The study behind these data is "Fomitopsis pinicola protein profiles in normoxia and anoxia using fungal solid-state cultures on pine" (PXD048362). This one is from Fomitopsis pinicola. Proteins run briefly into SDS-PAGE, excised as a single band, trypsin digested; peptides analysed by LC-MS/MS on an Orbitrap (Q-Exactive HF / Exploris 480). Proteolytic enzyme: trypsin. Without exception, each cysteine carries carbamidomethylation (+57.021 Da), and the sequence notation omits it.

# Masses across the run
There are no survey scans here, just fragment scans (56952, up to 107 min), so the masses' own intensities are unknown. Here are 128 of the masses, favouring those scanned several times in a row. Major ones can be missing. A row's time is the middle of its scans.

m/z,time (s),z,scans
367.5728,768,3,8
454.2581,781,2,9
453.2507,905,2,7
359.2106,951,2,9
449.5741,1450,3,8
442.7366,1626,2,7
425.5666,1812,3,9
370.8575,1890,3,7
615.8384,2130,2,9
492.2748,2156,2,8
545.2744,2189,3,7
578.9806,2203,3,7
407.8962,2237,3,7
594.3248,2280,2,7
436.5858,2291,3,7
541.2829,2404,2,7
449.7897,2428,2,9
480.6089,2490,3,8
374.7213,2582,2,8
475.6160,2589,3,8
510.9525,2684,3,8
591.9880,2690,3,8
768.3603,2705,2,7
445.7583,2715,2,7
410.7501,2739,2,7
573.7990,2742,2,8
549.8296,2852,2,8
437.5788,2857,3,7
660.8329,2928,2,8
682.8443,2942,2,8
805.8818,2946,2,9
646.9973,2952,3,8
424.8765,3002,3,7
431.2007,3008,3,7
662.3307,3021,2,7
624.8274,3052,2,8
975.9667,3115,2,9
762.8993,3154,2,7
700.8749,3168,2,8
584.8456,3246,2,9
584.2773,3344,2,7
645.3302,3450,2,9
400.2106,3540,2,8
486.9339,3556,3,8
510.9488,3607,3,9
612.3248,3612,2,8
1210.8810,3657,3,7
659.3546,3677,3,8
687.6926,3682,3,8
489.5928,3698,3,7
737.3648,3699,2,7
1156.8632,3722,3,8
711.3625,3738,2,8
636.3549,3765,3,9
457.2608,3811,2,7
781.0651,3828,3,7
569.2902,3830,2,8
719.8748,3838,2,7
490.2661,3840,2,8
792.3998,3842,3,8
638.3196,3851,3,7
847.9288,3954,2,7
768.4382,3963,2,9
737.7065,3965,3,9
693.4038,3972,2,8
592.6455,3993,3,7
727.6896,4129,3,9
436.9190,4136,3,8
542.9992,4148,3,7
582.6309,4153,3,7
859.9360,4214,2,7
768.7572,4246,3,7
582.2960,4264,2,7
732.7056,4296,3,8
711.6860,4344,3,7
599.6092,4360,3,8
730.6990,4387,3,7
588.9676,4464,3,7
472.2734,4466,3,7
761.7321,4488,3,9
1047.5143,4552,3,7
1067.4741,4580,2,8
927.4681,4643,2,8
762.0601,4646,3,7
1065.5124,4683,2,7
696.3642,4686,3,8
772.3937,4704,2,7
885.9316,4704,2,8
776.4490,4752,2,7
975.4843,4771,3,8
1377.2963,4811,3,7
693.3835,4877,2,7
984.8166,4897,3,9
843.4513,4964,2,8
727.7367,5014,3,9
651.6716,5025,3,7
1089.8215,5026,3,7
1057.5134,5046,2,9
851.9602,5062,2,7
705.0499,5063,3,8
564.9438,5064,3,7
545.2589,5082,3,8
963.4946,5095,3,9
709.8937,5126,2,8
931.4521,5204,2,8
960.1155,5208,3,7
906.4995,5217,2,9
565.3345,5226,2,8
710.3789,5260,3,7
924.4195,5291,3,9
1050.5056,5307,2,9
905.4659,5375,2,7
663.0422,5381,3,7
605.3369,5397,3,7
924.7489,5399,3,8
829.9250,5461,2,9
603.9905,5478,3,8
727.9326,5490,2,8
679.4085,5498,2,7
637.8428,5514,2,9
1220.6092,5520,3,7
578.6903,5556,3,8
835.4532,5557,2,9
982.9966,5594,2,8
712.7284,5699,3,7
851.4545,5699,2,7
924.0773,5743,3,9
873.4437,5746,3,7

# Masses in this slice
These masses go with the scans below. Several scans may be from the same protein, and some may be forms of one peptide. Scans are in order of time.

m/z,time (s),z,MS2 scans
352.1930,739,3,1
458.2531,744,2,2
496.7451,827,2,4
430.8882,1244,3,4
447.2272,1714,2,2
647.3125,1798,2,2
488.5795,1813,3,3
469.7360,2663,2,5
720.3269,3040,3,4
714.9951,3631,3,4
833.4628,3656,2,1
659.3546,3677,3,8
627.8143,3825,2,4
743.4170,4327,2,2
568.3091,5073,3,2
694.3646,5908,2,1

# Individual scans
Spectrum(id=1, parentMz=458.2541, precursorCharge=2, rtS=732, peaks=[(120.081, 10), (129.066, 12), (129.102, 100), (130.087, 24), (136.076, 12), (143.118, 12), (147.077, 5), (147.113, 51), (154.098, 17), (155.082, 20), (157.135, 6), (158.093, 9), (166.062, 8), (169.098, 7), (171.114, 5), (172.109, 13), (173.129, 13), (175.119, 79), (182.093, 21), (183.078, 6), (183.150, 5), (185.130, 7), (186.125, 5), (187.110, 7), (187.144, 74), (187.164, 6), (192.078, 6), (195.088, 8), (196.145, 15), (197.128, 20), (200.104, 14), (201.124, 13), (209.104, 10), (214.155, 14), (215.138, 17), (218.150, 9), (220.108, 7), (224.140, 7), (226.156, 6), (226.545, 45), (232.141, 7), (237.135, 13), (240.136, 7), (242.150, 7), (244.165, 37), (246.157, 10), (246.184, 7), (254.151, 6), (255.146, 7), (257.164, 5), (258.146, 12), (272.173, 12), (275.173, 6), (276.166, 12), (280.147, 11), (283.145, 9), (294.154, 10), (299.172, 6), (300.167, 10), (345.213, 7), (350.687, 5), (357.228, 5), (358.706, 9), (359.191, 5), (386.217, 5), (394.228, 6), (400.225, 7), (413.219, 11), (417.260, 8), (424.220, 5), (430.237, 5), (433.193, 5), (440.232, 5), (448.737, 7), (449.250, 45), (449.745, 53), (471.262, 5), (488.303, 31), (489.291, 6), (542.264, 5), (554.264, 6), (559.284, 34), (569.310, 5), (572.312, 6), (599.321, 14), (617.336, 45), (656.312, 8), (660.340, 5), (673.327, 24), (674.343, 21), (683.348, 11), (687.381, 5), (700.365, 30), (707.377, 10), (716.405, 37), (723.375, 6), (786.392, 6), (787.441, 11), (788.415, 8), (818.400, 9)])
Peptide: QAVEANKR
Reliability: 0.99
Assigned peaks: 175.119 = y1 | 449.745 = parent-NH3 2+ | 617.336 = y5 | 449.250 = parent-H2O 2+ | 716.405 = y6 | 488.303 = y4 | 182.093 = b2-H2O | 200.104 = b2 | 599.321 = y5-H2O | 172.109 = a2 | 787.441 = y7 | 300.167 = y5-H2O 2+ | 158.093 = y1-NH3 | 358.706 = y6 2+ | 417.260 = y3 | 400.225 = y3-NH3 | 183.078 = b2-NH3 | 394.228 = y7 2+ | 299.172 = b3 | 723.375 = b7-H2O | 471.262 = y4-NH3

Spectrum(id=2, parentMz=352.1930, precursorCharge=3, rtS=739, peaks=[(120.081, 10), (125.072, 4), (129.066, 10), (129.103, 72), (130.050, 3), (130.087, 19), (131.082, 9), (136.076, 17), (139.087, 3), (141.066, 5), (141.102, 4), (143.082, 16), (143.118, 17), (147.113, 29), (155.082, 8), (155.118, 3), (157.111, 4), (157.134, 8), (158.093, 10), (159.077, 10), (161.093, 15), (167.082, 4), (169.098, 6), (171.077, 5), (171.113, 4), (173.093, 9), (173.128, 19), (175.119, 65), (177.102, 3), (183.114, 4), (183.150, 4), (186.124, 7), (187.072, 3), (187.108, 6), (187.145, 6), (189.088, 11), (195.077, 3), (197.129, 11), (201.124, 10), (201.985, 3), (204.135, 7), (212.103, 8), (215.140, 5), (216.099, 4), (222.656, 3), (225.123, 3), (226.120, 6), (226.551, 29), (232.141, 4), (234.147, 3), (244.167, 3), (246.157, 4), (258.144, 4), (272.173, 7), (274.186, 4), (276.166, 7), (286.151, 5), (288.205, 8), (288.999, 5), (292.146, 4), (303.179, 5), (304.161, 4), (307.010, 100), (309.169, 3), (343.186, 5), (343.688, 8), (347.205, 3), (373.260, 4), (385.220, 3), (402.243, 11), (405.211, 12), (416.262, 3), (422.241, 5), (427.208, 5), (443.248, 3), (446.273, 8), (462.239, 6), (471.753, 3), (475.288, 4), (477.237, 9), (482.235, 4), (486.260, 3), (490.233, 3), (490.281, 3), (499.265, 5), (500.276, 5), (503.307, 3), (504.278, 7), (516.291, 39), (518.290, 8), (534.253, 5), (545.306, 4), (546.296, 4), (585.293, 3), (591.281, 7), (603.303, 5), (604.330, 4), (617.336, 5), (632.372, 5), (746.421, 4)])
Peptide: PNPNKVTER
Reliability: 0.90
Assigned peaks: 175.119 = y1 | 405.211 = y3 | 158.093 = y1-NH3 | 212.103 = b2 | 504.278 = y4 | 422.241 = y7 2+ | 286.151 = y2-H2O | 632.372 = y5 | 746.421 = y6 | 157.111 = y1-H2O | 304.161 = y2 | 195.077 = b2-NH3

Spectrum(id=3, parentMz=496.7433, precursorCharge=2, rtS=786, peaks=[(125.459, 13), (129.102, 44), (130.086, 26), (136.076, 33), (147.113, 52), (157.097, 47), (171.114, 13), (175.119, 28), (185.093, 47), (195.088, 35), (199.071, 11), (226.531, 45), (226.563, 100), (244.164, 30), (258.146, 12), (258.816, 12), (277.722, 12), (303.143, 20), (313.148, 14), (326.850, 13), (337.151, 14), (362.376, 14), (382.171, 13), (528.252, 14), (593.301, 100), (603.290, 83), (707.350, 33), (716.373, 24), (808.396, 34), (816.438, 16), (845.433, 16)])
Peptide: SPTNPSYAR
Reliability: 0.98
Assigned peaks: 593.301 = y5 | 157.097 = a2 | 185.093 = b2 | 808.396 = y7 | 136.076 = imm Y | 707.350 = y6 | 175.119 = y1 | 382.171 = b4-H2O | 258.146 = a3

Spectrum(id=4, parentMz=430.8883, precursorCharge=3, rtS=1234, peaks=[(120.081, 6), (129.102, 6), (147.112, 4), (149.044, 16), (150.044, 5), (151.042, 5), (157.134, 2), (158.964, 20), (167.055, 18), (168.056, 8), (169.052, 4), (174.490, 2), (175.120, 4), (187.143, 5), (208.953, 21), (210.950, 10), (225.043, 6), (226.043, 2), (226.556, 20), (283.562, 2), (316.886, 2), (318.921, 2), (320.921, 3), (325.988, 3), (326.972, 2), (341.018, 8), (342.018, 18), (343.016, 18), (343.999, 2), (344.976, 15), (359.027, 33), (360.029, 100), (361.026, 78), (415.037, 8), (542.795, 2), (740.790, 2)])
Peptide: unassigned

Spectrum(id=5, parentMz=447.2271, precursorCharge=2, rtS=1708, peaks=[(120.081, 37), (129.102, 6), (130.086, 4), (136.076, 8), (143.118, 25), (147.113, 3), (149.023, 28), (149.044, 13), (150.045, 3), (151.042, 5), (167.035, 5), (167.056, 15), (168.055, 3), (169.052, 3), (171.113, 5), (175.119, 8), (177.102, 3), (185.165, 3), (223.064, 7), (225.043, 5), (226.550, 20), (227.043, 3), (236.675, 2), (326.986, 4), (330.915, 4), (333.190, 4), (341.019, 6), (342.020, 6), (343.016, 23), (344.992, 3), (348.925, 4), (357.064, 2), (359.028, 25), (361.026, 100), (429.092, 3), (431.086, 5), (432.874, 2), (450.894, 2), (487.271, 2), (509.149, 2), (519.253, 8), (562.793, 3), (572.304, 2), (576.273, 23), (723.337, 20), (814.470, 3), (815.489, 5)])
Peptide: GIFGGEASR
Reliability: 0.85
Assigned peaks: 120.081 = imm F | 143.118 = a2 | 576.273 = y6 | 723.337 = y7 | 519.253 = y5 | 175.119 = y1 | 171.113 = b2 | 333.190 = y3

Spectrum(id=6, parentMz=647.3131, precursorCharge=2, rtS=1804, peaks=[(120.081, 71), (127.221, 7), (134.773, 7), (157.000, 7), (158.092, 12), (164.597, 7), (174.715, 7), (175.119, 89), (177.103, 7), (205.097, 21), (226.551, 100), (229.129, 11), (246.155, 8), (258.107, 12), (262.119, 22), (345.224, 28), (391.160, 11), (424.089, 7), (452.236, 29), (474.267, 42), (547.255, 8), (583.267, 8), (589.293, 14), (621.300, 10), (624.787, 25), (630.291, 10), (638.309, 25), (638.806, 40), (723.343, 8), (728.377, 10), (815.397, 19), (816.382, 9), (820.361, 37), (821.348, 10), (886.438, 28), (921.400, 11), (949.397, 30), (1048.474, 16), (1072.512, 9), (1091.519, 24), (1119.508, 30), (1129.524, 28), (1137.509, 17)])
Peptide: FGGEASRDEVAR
Reliability: 0.99
Assigned peaks: 175.119 = y1 | 120.081 = imm F | 474.267 = y4 | 638.806 = parent-NH3 2+ | 820.361 = b8 | 949.397 = b9 | 1119.508 = b11 | 452.236 = y8 2+ | 886.438 = y8-NH3 | 345.224 = y3 | 1129.524 = y11-NH3 | 638.309 = parent-H2O 2+ | 1091.519 = a11 | 262.119 = b3 | 205.097 = b2 | 815.397 = y7-NH3 | 1048.474 = b10 | 589.293 = y5 | 158.092 = y1-NH3 | 258.107 = int. GEA | 391.160 = b4 | 229.129 = y2-NH3 | 921.400 = a9 | 1072.512 = y10-NH3 | 246.155 = y2 | 177.103 = a2

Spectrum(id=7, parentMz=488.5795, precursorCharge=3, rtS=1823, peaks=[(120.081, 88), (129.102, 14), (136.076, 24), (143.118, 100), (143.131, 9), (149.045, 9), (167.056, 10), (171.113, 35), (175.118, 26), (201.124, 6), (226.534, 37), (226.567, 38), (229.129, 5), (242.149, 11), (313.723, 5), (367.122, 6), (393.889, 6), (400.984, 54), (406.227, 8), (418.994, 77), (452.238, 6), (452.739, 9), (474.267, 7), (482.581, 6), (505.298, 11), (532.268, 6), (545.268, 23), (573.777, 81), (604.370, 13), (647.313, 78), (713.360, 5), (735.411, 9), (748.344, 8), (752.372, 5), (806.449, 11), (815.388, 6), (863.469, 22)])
Compared with scan 6, the neutral mass is about 170.11 Da heavier. The peaks in common include that scan's y1, y4 and y8 2+.
Peptide: GIFGGEASRDEVAR
Reliability: 0.90
Assigned peaks: 143.118 = a2 | 120.081 = imm F | 573.777 = y11 2+ | 647.313 = y12 2+ | 171.113 = b2 | 175.118 = y1 | 545.268 = y10 2+ | 474.267 = y4 | 482.581 = parent-H2O 3+ | 452.238 = y8 2+ | 229.129 = y2-NH3
Likely also present: LGAMVVATSK [z=2] - 242.149 = b3 | 406.227 = y4 | 505.298 = y5 | 604.370 = y6 | 735.411 = y7 | 806.449 = y8 | 863.469 = y9

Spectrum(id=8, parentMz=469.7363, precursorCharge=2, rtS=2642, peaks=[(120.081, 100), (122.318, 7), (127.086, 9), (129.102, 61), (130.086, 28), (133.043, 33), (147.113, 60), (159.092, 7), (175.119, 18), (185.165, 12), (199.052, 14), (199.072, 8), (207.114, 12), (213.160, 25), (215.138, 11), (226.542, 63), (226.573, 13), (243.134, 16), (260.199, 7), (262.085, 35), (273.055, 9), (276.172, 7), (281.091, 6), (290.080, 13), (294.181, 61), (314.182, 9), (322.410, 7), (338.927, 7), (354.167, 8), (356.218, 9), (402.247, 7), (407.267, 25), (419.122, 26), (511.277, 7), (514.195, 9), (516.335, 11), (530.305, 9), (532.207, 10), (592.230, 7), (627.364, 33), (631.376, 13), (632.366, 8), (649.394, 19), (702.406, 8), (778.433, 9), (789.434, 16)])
Peptide: CEEILFK
Reliability: 0.99
Assigned peaks: 120.081 = imm F | 294.181 = y2 | 129.102 = y1-H2O | 147.113 = y1 | 262.085 = a2 | 133.043 = a1 | 130.086 = y1-NH3 | 419.122 = b3 | 407.267 = y3 | 649.394 = y5 | 243.134 = int. EI | 290.080 = b2 | 631.376 = y5-H2O | 215.138 = int. EI-CO | 532.207 = b4 | 778.433 = y6 | 514.195 = b4-H2O | 356.218 = int. EIL | 632.366 = y5-NH3 | 276.172 = y2-H2O

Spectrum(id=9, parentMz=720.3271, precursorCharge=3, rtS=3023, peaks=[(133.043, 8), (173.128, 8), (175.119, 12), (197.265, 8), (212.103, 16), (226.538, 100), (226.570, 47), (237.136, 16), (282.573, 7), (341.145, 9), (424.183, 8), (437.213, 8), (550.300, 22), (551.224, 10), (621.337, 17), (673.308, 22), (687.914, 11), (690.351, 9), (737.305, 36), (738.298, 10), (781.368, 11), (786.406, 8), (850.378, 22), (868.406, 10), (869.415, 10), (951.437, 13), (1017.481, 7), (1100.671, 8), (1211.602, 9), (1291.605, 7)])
Peptide: HVAELACSPNETIWNM(ox)DR
Reliability: 0.99
Assigned peaks: 737.305 = y5 | 673.308 = y5-CH4SO | 850.378 = y6 | 550.300 = b5 | 621.337 = b6 | 237.136 = b2 | 951.437 = y7 | 175.119 = y1 | 781.368 = b7 | 869.415 = b8 isotope | 868.406 = b8 | 551.224 = y4 | 341.145 = int. PNE | 437.213 = b4 | 133.043 = imm C(cam)

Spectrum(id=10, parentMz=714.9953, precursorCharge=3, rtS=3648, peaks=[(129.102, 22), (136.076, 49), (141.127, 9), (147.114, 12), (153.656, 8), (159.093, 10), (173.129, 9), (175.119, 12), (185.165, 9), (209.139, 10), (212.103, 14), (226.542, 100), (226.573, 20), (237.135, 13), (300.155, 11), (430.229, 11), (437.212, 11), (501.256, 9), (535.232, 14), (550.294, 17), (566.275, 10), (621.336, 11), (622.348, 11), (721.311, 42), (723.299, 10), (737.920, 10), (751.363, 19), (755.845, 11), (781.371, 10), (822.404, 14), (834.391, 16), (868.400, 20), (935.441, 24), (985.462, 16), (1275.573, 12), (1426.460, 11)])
Against scan 9, this peptide measures about 16.00 Da lighter. The peaks in common include that scan's b2, b4, b5, b6, b7, b8 and y1. Moved by the same mass: that scan's y4 to 535.232, y5 to 721.311, y6 to 834.391, y7 to 935.441.
Peptide: HVAELACSPNETIWNMDR
Reliability: 0.99
Assigned peaks: 721.311 = y5 | 935.441 = y7 | 868.400 = b8 | 550.294 = b5 | 834.391 = y6 | 535.232 = y4 | 237.135 = b2 | 175.119 = y1 | 1275.573 = y10 | 621.336 = b6 | 300.155 = int. VAE | 437.212 = b4 | 781.371 = b7 | 209.139 = a2 | 159.093 = imm W

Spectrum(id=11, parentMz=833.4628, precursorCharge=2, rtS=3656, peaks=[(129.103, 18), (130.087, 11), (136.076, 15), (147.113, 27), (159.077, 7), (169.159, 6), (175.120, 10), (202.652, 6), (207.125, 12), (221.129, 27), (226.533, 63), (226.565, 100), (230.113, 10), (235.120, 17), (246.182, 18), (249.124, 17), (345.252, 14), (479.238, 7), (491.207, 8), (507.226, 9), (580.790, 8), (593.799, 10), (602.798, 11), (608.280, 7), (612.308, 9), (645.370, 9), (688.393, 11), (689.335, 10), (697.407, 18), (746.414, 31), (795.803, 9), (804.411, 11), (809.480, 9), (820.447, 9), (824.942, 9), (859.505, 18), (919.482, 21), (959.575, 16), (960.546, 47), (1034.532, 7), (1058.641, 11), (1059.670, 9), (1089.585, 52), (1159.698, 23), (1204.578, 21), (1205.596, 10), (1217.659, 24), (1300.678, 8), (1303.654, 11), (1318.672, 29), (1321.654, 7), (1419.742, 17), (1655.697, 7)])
Peptide: SANPHTVLVDTSVVVK
Reliability: 0.99
Assigned peaks: 147.113 = y1 | 1159.698 = y11 | 129.103 = y1-H2O | 246.182 = y2 | 697.407 = y13 2+ | 959.575 = y9 | 345.252 = y3 | 688.393 = y13-H2O 2+ | 1303.654 = b13-H2O | 1058.641 = y10 | 602.798 = b12-H2O 2+ | 130.087 = y1-NH3 | 1205.596 = b12-NH3 | 689.335 = b7-H2O | 507.226 = b5 | 824.942 = parent-NH3 2+ | 820.447 = b8 | 479.238 = a5 | 608.280 = b6 | 159.077 = b2 | 1034.532 = b10

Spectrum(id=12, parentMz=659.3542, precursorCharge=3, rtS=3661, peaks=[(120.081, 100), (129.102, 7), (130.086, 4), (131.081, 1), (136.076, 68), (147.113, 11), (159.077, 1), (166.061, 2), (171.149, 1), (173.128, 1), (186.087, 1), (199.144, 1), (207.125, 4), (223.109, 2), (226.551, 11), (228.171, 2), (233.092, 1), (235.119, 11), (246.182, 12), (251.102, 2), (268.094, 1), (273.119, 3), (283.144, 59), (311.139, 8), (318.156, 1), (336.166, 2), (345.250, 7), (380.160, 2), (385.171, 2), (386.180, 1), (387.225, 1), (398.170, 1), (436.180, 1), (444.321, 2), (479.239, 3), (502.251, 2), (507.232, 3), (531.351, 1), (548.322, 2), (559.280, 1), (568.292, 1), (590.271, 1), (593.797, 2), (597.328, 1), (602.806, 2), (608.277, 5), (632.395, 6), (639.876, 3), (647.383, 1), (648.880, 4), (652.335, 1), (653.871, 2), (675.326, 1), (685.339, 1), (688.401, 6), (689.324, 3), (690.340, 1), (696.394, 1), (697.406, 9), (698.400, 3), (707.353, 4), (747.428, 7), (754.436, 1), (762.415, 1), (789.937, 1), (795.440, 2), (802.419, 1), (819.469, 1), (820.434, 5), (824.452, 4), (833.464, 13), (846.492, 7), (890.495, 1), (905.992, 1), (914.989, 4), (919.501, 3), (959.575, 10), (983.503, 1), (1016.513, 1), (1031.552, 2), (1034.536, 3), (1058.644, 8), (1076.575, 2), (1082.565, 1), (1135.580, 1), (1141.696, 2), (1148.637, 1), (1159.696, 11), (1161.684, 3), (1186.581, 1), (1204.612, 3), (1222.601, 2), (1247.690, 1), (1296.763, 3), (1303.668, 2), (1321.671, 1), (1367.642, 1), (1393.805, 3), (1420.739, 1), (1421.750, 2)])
Relative to scan 11, the neutral mass is about 310.13 Da heavier. Recurring here: scan 11's y1, y2, y3, y9, y10, y11 and y13 2+.
Peptide: FYSANPHTVLVDTSVVVK
Reliability: 0.99
Assigned peaks: 120.081 = imm F | 136.076 = imm Y | 283.144 = a2 | 833.464 = y16 2+ | 246.182 = y2 | 147.113 = y1 | 235.119 = int. PH | 1159.696 = y11 | 959.575 = y9 | 697.406 = y13 2+ | 311.139 = b2 | 1058.644 = y10 | 129.102 = y1-H2O | 846.492 = y8 | 345.250 = y3 | 747.428 = y7 | 632.395 = y6 | 688.401 = y13-H2O 2+ | 648.880 = y12 2+ | 207.125 = int. PH-CO | 130.086 = y1-NH3 | 914.989 = y17 2+ | 824.452 = y16-H2O 2+ | 1393.805 = y13 | 639.876 = y12-H2O 2+ | 273.119 = int. SAN | 1296.763 = y12 | 444.321 = y4 | 336.166 = int. PHT | 1141.696 = y11-H2O | 251.102 = int. YS | 223.109 = int. YS-CO | 228.171 = y2-H2O | 380.160 = b3-H2O | 548.322 = int. PHTVL | 905.992 = y17-H2O 2+ | 531.351 = y5 | 159.077 = int. SA | 398.170 = b3 | 387.225 = int. TSVV | 789.937 = y15 2+ | 199.144 = int. VV | 233.092 = int. YS-H2O | 186.087 = int. AN | 754.436 = y14 2+ | 318.156 = int. PHT-H2O | 436.180 = int. YSAN | 171.149 = int. VV-CO | 173.128 = y3 2+ | 131.081 = int. SA-CO | 647.383 = int. PHTVLV

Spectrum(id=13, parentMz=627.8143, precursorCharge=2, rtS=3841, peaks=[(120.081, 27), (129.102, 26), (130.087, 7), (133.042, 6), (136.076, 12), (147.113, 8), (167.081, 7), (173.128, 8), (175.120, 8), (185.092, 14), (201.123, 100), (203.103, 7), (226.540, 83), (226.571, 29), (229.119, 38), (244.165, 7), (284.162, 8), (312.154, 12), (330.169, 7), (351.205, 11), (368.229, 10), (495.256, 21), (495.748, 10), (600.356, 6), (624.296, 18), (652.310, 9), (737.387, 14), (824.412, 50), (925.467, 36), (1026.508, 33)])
Peptide: DLTTSLEGSGFK
Reliability: 0.99
Assigned peaks: 201.123 = a2 | 824.412 = y8 | 229.119 = b2 | 925.467 = y9 | 1026.508 = y10 | 120.081 = imm F | 129.102 = y1-H2O | 495.256 = y5 | 624.296 = y6 | 737.387 = y7 | 185.092 = int. TT-H2O | 312.154 = b3-H2O | 351.205 = y3 | 147.113 = y1 | 130.087 = y1-NH3 | 203.103 = int. TT | 330.169 = b3

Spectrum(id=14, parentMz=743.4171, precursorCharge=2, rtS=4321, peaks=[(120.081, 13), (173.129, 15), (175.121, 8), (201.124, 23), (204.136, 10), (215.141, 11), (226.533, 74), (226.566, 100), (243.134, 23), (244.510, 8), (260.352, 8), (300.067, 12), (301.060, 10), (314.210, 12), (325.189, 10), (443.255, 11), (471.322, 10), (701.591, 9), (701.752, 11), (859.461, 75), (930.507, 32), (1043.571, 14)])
Peptide: SILELAPATSGLTGR
Reliability: 0.90
Assigned peaks: 859.461 = y9 | 930.507 = y10 | 201.124 = b2 | 173.129 = a2 | 314.210 = b3 | 443.255 = b4 | 175.121 = y1

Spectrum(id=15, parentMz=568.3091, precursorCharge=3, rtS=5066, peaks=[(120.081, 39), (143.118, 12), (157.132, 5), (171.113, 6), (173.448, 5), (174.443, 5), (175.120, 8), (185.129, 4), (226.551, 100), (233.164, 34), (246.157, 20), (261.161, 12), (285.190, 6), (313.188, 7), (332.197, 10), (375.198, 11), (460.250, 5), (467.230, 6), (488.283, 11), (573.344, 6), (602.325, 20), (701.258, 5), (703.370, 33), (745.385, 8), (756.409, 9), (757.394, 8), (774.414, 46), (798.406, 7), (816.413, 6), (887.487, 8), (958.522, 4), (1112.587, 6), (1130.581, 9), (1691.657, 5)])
Peptide: FLAAGIGDALATNLEAR
Reliability: 0.99
Assigned peaks: 774.414 = y7 | 120.081 = imm F | 233.164 = a2 | 703.370 = y6 | 602.325 = y5 | 246.157 = y2 | 261.161 = b2 | 143.118 = int. GI-CO | 488.283 = y4 | 375.198 = y3 | 332.197 = b3 | 756.409 = y7-H2O | 1130.581 = y11 | 745.385 = b8 | 887.487 = y8 | 757.394 = y7-NH3 | 175.120 = y1 | 798.406 = b9-H2O | 313.188 = int. LAAG | 816.413 = b9 | 171.113 = int. GI | 573.344 = b6 | 1112.587 = y11-H2O | 157.132 = int. LA-CO | 460.250 = b5 | 958.522 = y9 | 185.129 = int. LA

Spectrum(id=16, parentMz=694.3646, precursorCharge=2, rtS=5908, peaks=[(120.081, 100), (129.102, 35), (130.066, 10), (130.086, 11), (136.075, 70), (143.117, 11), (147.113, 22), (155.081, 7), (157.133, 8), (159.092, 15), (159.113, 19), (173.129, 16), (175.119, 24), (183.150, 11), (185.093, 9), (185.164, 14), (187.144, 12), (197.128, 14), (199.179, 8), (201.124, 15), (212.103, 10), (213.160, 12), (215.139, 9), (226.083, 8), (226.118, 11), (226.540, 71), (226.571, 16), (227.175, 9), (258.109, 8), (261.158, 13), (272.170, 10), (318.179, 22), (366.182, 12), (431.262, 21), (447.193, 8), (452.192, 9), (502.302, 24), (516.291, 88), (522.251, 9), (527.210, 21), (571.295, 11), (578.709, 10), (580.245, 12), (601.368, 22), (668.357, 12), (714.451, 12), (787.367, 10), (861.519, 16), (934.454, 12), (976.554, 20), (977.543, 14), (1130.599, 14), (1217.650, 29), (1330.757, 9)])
Peptide: (pyro)-QNSVDFIVALGGGK
Reliability: 0.99
Assigned peaks: 120.081 = imm F | 129.102 = y1-H2O | 502.302 = y6 | 318.179 = y4 | 147.113 = y1 | 601.368 = y7 | 431.262 = y5 | 527.210 = b5 | 976.554 = y10 | 861.519 = y9 | 261.158 = y3 | 714.451 = y8 | 130.086 = y1-NH3 | 787.367 = b7 | 226.083 = b2

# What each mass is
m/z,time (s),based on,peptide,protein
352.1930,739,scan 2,PNPNKVTER,Alcohol dehydrogenase iron-type/glycerol dehydrogenase GldA domain-containing protein (S8FJF4)
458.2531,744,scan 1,QAVEANKR,Alcohol dehydrogenase iron-type/glycerol dehydrogenase GldA domain-containing protein (S8FJF4)
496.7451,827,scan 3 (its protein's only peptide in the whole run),SPTNPSYAR,Uncharacterized protein (S8E079) (rests on one peptide)
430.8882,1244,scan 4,unknown,-
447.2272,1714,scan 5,GIFGGEASR,Alcohol dehydrogenase iron-type/glycerol dehydrogenase GldA domain-containing protein (S8FJF4)
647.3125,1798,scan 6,FGGEASRDEVAR,Alcohol dehydrogenase iron-type/glycerol dehydrogenase GldA domain-containing protein (S8FJF4)
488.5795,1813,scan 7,GIFGGEASRDEVAR,Alcohol dehydrogenase iron-type/glycerol dehydrogenase GldA domain-containing protein (S8FJF4)
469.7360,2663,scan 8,CEEILFK,Alcohol dehydrogenase iron-type/glycerol dehydrogenase GldA domain-containing protein (S8FJF4)
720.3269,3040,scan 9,HVAELACSPNETIWNM(ox)DR,Alcohol dehydrogenase iron-type/glycerol dehydrogenase GldA domain-containing protein (S8FJF4)
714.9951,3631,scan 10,HVAELACSPNETIWNMDR,Alcohol dehydrogenase iron-type/glycerol dehydrogenase GldA domain-containing protein (S8FJF4)
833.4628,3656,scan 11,SANPHTVLVDTSVVVK,Alcohol dehydrogenase iron-type/glycerol dehydrogenase GldA domain-containing protein (S8FJF4)
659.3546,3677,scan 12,FYSANPHTVLVDTSVVVK,Alcohol dehydrogenase iron-type/glycerol dehydrogenase GldA domain-containing protein (S8FJF4)
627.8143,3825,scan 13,DLTTSLEGSGFK,Alcohol dehydrogenase iron-type/glycerol dehydrogenase GldA domain-containing protein (S8FJF4)
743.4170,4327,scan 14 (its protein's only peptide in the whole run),SILELAPATSGLTGR,Alpha-N-acetylglucosaminidase (S8DN00) (rests on one peptide)
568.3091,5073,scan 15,FLAAGIGDALATNLEAR,Alcohol dehydrogenase iron-type/glycerol dehydrogenase GldA domain-containing protein (S8FJF4)
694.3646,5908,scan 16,(pyro)-QNSVDFIVALGGGK,Alcohol dehydrogenase iron-type/glycerol dehydrogenase GldA domain-containing protein (S8FJF4)

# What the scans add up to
- Scans 1, 2, 5, 6, 7, 8, 9, 10, 11, 12, 13, 15 and 16: 12 peptides of Alcohol dehydrogenase iron-type/glycerol dehydrogenase GldA domain-containing protein (FOMPIDRAFT_1024639, S8FJF4, Fomitopsis schrenkii). These scans cover residues 2-10, 54-65, 69-82, 89-102, 149-166, 171-187, 211-217, 221-228 and 331-348 of its 377 residues.